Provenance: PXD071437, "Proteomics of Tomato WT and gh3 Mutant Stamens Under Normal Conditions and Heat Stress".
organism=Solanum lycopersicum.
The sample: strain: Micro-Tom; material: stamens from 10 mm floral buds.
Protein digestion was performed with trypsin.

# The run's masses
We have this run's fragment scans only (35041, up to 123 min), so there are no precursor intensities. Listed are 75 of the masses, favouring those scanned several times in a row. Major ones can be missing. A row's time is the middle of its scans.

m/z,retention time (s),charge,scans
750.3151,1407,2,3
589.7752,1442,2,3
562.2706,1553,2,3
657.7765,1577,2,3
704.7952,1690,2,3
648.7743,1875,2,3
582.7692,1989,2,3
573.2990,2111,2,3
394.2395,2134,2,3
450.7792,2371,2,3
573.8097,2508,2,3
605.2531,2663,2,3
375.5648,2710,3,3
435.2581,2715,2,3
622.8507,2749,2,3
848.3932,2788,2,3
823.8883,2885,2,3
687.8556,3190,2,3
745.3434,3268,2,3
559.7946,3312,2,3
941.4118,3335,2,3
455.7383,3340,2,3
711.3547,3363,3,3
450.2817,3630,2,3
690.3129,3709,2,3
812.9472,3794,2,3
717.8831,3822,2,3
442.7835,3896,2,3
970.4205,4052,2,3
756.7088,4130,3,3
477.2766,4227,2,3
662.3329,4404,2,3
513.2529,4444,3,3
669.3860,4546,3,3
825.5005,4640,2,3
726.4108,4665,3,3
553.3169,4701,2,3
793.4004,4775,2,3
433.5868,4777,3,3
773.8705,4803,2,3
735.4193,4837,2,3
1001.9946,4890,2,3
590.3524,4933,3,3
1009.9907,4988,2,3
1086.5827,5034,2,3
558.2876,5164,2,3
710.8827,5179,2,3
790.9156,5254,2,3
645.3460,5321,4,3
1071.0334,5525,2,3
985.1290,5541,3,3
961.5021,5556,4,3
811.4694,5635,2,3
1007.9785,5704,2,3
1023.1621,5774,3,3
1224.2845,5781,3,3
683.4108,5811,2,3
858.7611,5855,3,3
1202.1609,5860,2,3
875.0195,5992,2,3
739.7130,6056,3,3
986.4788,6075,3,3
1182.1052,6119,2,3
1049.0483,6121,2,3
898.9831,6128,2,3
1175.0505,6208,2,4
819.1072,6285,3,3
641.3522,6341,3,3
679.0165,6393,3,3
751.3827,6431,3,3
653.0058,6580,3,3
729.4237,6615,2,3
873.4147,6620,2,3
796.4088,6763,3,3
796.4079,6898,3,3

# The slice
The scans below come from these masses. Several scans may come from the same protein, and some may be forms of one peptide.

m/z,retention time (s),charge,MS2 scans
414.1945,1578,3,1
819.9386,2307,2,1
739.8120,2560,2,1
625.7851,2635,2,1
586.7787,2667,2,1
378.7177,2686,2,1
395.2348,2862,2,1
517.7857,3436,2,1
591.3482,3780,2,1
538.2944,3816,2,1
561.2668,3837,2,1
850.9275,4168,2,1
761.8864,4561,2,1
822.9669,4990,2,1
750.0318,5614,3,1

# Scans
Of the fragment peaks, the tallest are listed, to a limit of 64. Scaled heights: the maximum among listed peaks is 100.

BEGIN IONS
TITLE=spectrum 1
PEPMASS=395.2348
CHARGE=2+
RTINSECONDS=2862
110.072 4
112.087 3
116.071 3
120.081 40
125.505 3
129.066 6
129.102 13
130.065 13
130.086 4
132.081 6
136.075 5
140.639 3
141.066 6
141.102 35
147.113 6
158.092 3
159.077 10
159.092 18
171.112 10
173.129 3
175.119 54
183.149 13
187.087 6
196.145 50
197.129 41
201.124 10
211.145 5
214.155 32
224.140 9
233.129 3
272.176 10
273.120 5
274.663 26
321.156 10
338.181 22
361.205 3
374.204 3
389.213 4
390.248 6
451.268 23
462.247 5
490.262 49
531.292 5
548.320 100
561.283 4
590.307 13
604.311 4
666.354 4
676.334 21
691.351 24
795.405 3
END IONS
Sequences that fit:
1) LGAPYLR	40%
Peak assignments:
548.320	y4
175.119	y1
214.155	a3
274.663	y4^2+
451.268	y3
171.112	b2
224.140	b3-H2O
531.292	y4-NH3
136.075	immonium Y
158.092	y1-NH3
112.087	immonium R-NH3

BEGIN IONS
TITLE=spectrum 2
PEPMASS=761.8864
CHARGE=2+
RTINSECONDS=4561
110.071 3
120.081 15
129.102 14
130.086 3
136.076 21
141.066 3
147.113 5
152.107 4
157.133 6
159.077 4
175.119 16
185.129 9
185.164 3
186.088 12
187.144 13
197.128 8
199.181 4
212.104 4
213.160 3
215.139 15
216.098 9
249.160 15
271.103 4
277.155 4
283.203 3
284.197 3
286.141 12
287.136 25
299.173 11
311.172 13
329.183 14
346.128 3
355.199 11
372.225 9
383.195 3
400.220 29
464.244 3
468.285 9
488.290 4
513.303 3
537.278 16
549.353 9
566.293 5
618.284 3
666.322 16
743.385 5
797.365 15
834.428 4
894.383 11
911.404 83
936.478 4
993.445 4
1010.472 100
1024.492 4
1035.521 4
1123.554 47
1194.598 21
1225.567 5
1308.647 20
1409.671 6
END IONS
Sequences that fit:
1) LTNALVNMESQFR	99%
Peak assignments:
1010.472	y8
911.404	y7
1123.554	y9
400.220	b4
287.136	internal-TNA
1194.598	y10
1308.647	y11
666.322	y5
175.119	y1
537.278	y4
120.081	immonium F
797.365	y6
215.139	b2
329.183	b3
187.144	a2
311.172	b3-H2O
186.088	internal-NA
894.383	y7-NH3
299.173	internal-NAL
372.225	a4
185.129	internal-AL
216.098	internal-TN
197.128	b2-H2O
157.133	internal-AL-CO
1409.671	y12
993.445	y8-NH3
383.195	b4-NH3
284.197	internal-ALV
213.160	internal-LV
185.164	internal-LV-CO
513.303	b5

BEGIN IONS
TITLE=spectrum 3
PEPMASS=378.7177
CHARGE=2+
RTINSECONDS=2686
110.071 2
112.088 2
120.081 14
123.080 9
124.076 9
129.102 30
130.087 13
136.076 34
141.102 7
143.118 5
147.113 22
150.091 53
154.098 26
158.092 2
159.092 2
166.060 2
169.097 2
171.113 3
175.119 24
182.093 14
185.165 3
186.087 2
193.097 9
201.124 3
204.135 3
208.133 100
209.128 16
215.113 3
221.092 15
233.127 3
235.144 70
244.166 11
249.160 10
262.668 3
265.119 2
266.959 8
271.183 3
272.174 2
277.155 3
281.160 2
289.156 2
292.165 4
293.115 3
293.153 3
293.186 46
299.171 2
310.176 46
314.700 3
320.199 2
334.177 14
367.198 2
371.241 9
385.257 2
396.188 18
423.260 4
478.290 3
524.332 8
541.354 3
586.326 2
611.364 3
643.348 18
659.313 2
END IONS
Sequences that fit:
1) IGNEVPK	35%
Peak assignments:
129.102	y1-H2O
147.113	y1
643.348	y6
396.188	b4-H2O
130.087	y1-NH3
244.166	y2
143.118	a2
171.113	b2
586.326	y5

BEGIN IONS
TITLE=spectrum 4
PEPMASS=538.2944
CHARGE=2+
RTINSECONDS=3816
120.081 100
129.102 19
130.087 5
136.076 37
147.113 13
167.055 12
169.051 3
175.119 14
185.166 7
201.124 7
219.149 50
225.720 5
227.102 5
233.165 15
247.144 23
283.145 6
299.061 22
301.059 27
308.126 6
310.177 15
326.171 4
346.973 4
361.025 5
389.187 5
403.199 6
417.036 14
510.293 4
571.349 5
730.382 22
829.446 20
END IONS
Sequences that fit:
1) VFVGYSIYK	99%
Peak assignments:
120.081	immonium F
219.149	a2
136.076	immonium Y
247.144	b2
730.382	y6
829.446	y7
129.102	y1-H2O
310.177	y2
147.113	y1
201.124	internal-SI
308.126	internal-GYS
130.087	y1-NH3
510.293	y4

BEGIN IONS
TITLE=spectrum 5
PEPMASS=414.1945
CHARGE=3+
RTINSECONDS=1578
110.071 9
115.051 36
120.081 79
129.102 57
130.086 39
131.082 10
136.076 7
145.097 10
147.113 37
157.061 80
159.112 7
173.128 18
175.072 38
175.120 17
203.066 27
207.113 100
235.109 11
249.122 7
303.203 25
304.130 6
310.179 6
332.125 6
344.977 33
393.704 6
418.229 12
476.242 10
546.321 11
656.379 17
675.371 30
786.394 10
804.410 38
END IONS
Sequences that fit:
1) SDSFEEKDGVK	99%
Peak assignments:
207.113	internal-SF-CO
120.081	immonium F
129.102	y1-H2O
130.086	y1-NH3
175.072	a2
804.410	y7
147.113	y1
675.371	y6
203.066	b2
303.203	y3
418.229	y4
235.109	internal-SF
546.321	y5
786.394	y7-H2O
476.242	y8^2+
393.704	y7-H2O^2+

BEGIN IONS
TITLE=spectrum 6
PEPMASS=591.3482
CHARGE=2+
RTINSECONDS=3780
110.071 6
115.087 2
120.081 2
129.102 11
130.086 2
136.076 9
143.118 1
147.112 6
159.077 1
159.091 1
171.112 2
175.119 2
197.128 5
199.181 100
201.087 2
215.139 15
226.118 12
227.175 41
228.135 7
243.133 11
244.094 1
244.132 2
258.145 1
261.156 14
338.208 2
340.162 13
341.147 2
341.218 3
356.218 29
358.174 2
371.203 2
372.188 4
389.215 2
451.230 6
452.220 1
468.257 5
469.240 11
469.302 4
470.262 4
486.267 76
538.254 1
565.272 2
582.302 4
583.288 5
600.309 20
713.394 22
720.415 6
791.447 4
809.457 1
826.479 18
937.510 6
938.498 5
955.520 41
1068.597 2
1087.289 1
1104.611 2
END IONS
Sequences that fit:
1) LIEILNPQNK	99%
Peak assignments:
199.181	a2
486.267	y4
955.520	y8
227.175	b2
356.218	b3
713.394	y6
600.309	y5
826.479	y7
215.139	internal-IE-CO
261.156	y2
340.162	internal-NPQ
226.118	internal-PQ
243.133	internal-IE
469.240	y4-NH3
129.102	y1-H2O
228.135	internal-LN
937.510	y8-H2O
147.112	y1
583.288	y5-NH3
938.498	y8-NH3
468.257	y4-H2O
372.188	y3-NH3
470.262	internal-EILN
469.302	b4
341.218	internal-ILN
338.208	b3-H2O
244.132	y2-NH3
371.203	y3-H2O
1068.597	y9
130.086	y1-NH3
389.215	y3
809.457	y7-NH3

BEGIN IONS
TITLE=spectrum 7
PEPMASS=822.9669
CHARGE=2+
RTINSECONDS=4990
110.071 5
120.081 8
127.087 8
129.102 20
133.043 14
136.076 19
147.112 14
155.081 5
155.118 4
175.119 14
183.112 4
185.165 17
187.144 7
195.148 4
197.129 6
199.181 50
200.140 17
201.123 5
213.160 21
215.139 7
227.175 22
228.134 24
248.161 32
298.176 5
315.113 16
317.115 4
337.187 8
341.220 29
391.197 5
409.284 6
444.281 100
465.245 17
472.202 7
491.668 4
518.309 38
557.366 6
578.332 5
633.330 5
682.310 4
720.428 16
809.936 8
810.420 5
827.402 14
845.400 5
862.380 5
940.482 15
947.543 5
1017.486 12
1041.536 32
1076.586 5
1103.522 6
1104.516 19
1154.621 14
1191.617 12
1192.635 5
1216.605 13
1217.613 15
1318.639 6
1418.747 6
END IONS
Sequences that fit:
1) LINLDENIYIPVTK	99%
Peak assignments:
444.281	y4
199.181	a2
248.161	y2
341.220	b3
227.175	b2
129.102	y1-H2O
136.076	immonium Y
720.428	y6
147.112	y1
1191.617	y10
472.202	internal-NLDE
557.366	y5
1418.747	y12
298.176	internal-PVT
947.543	y8
1076.586	y9
391.197	internal-NIY

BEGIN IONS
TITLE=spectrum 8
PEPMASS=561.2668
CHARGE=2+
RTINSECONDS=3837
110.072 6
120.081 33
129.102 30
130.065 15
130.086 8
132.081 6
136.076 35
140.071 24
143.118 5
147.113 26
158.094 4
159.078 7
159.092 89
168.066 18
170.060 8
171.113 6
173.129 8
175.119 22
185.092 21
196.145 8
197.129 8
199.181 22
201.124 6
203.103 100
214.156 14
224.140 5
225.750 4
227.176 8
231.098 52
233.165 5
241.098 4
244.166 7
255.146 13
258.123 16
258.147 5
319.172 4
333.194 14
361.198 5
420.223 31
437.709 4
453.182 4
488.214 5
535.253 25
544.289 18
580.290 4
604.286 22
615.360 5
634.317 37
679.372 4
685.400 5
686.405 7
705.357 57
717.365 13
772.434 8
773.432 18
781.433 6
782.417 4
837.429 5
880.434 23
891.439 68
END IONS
Sequences that fit:
1) TEWAVDSWK	99%
Peak assignments:
203.103	a2
159.092	immonium W
891.439	y7
705.357	y6
231.098	b2
634.317	y5
420.223	y3
129.102	y1-H2O
147.113	y1
535.253	y4
258.123	internal-WA
333.194	y2
130.086	y1-NH3
171.113	internal-AV
488.214	b4
143.118	internal-AV-CO
437.709	y7-NH3^2+

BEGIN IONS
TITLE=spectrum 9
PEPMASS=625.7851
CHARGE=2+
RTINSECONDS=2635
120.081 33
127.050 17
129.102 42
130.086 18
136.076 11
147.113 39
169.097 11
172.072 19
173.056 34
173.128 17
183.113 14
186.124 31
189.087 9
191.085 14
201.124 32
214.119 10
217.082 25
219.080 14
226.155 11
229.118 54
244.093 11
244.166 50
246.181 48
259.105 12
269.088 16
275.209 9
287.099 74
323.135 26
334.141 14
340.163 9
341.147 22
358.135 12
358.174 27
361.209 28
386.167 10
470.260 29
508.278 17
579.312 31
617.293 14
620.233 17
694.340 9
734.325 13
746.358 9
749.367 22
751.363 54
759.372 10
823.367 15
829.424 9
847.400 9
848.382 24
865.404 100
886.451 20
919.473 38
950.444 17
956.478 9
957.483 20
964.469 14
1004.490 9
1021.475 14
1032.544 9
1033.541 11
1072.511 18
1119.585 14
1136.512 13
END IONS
Sequences that fit:
1) GDNVNGDAFDVK	99%
Peak assignments:
865.404	y8
287.099	b3
751.363	y7
246.181	y2
129.102	y1-H2O
147.113	y1
173.056	b2
120.081	immonium F
186.124	internal-NV-CO
579.312	y5
361.209	y3
358.174	a4
848.382	y8-NH3
172.072	internal-NG
130.086	y1-NH3
508.278	y4
269.088	b3-H2O
964.469	y9
334.141	internal-DAF
358.135	internal-NGDA
259.105	a3
244.093	internal-GDA
386.167	b4
214.119	internal-NV
694.340	y6
847.400	y8-H2O

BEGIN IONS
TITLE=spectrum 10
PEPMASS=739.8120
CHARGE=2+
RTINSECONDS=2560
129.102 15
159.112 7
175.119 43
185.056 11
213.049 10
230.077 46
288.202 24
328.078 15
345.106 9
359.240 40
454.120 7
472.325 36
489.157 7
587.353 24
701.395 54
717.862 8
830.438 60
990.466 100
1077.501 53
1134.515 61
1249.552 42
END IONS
Sequences that fit:
1) DNDGSC[Carbamidomethyl]ENDLALR	99%
Peak assignments:
990.466	y8
1134.515	y10
830.438	y7
701.395	y6
1077.501	y9
230.077	b2
175.119	y1
1249.552	y11
359.240	y3
472.325	y4
288.202	y2
587.353	y5
328.078	b3-NH3
213.049	b2-NH3
345.106	b3
489.157	b5

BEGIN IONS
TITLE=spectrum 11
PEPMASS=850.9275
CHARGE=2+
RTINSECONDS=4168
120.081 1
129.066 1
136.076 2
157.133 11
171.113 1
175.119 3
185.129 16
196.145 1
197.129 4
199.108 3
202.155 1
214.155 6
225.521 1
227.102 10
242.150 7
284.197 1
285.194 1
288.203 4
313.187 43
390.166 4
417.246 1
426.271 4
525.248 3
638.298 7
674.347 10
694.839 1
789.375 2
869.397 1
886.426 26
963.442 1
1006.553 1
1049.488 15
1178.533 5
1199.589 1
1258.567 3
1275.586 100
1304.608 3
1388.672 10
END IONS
Sequences that fit:
1) ALQLPEYPDQEELR	99%
Peak assignments:
1275.586	y10
313.187	b3
886.426	y7
185.129	b2
1049.488	y8
157.133	a2
674.347	y5
1388.672	y11
227.102	internal-PE
242.150	internal-LQ
638.298	y10^2+
214.155	internal-LQ-CO
1178.533	y9
426.271	b4
390.166	internal-PEY
288.203	y2
1258.567	y10-NH3
199.108	internal-PE-CO
175.119	y1
525.248	y8^2+
789.375	y6
136.076	immonium Y
417.246	y3
694.839	y11^2+
869.397	y7-NH3
285.194	a3

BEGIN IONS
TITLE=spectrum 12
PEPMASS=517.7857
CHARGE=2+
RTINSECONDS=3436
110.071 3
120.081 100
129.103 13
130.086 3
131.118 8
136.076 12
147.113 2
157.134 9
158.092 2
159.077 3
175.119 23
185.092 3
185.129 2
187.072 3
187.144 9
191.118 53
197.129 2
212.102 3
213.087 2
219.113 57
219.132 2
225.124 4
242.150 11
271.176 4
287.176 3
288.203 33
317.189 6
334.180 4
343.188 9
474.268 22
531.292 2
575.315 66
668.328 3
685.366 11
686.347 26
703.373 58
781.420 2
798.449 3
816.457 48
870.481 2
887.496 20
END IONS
Sequences that fit:
1) FALQTGELR	99%
Peak assignments:
120.081	immonium F
575.315	y5
703.373	y6
219.113	b2
191.118	a2
816.457	y7
288.203	y2
686.347	y6-NH3
175.119	y1
474.268	y4
887.496	y8
685.366	y6-H2O
242.150	internal-LQ
157.134	internal-AL-CO
343.188	y6-H2O^2+
271.176	y2-NH3
187.072	internal-GE
159.077	internal-TG
798.449	y7-H2O
158.092	y1-NH3
185.129	internal-AL

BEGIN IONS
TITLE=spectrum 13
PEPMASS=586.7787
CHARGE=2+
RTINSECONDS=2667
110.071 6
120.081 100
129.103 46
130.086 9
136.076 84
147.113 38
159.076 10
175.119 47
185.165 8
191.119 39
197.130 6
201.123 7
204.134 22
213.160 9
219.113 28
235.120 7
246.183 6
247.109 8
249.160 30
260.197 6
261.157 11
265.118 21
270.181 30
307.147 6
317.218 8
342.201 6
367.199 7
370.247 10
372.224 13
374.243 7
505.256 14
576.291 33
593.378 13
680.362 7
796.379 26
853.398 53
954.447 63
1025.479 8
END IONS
Sequences that fit:
1) FATGGYAAMQR	99%
Peak assignments:
120.081	immonium F
136.076	immonium Y
954.447	y9
853.398	y8
175.119	y1
191.119	a2
576.291	y5
219.113	b2
796.379	y7
505.256	y4
159.076	internal-TG
1025.479	y10

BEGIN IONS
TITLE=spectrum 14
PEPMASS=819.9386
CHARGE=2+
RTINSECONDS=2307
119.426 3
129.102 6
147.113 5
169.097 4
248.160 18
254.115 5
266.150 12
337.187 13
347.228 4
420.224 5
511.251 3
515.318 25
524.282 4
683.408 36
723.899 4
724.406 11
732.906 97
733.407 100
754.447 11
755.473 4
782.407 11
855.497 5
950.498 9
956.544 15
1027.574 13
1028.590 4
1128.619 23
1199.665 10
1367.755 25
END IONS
Sequences that fit:
1) SSPPAATATTAPAPAVTK	99%
Peak assignments:
733.407	y16^2+ 13C
732.906	y16^2+
683.408	y7
515.318	y5
1367.755	y15
1128.619	y12
248.160	y2
956.544	y10
1027.574	y11
337.187	internal-PPAA
266.150	internal-PPA
754.447	y8
1199.665	y13
129.102	y1-H2O
254.115	b3-H2O
855.497	y9
147.113	y1
169.097	internal-PA
347.228	y3
723.899	y16-H2O^2+
511.251	b6

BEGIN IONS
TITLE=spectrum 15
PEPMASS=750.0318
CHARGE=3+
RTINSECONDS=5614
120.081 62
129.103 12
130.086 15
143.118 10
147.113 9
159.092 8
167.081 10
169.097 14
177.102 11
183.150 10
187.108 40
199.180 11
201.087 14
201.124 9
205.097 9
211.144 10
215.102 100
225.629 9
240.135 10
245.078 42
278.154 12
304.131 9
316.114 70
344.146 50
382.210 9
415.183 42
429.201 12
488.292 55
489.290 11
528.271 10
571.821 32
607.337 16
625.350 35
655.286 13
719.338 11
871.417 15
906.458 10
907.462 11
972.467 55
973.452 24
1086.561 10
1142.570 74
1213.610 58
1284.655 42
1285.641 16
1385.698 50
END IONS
Sequences that fit:
1) VDEALGFMTAAGLTMDHPIMK	99%
Peak assignments:
215.102	b2
1142.570	y10
316.114	internal-DEA
120.081	immonium F
1213.610	y11
488.292	y4
972.467	y8
344.146	b3
1385.698	y13
245.078	internal-DE
415.183	b4
1284.655	y12
187.108	a2
625.350	y5
871.417	y7
130.086	y1-NH3
201.087	internal-EA
429.201	internal-DEAL
129.103	y1-H2O
278.154	y2
177.102	internal-GF-CO
183.150	internal-PI-CO
211.144	internal-PI
528.271	b5
205.097	internal-GF
304.131	internal-MTA
147.113	y1

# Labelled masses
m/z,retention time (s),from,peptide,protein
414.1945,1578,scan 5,SDSFEEKDGVK,"Phospho-2-dehydro-3-deoxyheptonate aldolase 2, chloroplastic (P37216)"
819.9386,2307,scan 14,SSPPAATATTAPAPAVTK,"Phospho-2-dehydro-3-deoxyheptonate aldolase 2, chloroplastic (P37216)"
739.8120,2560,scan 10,DNDGSC[Carbamidomethyl]ENDLALR,Uncharacterized protein (A0A3Q7FF93)
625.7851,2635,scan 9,GDNVNGDAFDVK,"Phospho-2-dehydro-3-deoxyheptonate aldolase 2, chloroplastic (P37216)"
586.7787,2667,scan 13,FATGGYAAMQR,"Phospho-2-dehydro-3-deoxyheptonate aldolase 2, chloroplastic (P37216)"
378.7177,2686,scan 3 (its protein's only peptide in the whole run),IGNEVPK (only a guess),"F-box/LRR-repeat protein 15-like leucin rich repeat domain-containing protein (A0A3Q7GUZ9), if the peptide is right (rests on one peptide)"
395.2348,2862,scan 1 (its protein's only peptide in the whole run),LGAPYLR (only a guess),"O-fucosyltransferase family protein (A0A3Q7I0F4), if the peptide is right (rests on one peptide)"
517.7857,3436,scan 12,FALQTGELR,Uncharacterized protein (A0A3Q7FF93)
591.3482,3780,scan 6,LIEILNPQNK,"Phospho-2-dehydro-3-deoxyheptonate aldolase 2, chloroplastic (P37216)"
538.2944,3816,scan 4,VFVGYSIYK,Why3
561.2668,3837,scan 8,TEWAVDSWK,"Phospho-2-dehydro-3-deoxyheptonate aldolase 2, chloroplastic (P37216)"
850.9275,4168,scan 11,ALQLPEYPDQEELR,"Phospho-2-dehydro-3-deoxyheptonate aldolase 2, chloroplastic (P37216)"
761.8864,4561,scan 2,LTNALVNMESQFR,Uncharacterized protein (A0A3Q7FF93)
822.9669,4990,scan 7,LINLDENIYIPVTK,Why3
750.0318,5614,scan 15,VDEALGFMTAAGLTMDHPIMK,"Phospho-2-dehydro-3-deoxyheptonate aldolase 2, chloroplastic (P37216)"

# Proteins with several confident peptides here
- Scans 2, 10 and 12: 3 peptides of Uncharacterized protein (A0A3Q7FF93). These scans cover residues 182-194, 219-231 and 247-255 of its 258 residues.
- Scans 4 and 7: 2 peptides of Whirly protein (Why3, A0A067XI80). These scans cover residues 86-94 and 205-218 of its 268 residues.
- Scans 5, 6, 8, 9, 11, 13, 14 and 15: 8 peptides of Phospho-2-dehydro-3-deoxyheptonate aldolase 2, chloroplastic (P37216). These scans cover residues 69-95, 99-112, 202-212, 218-229, 255-265, 290-310 and 387-396 of its 541 residues.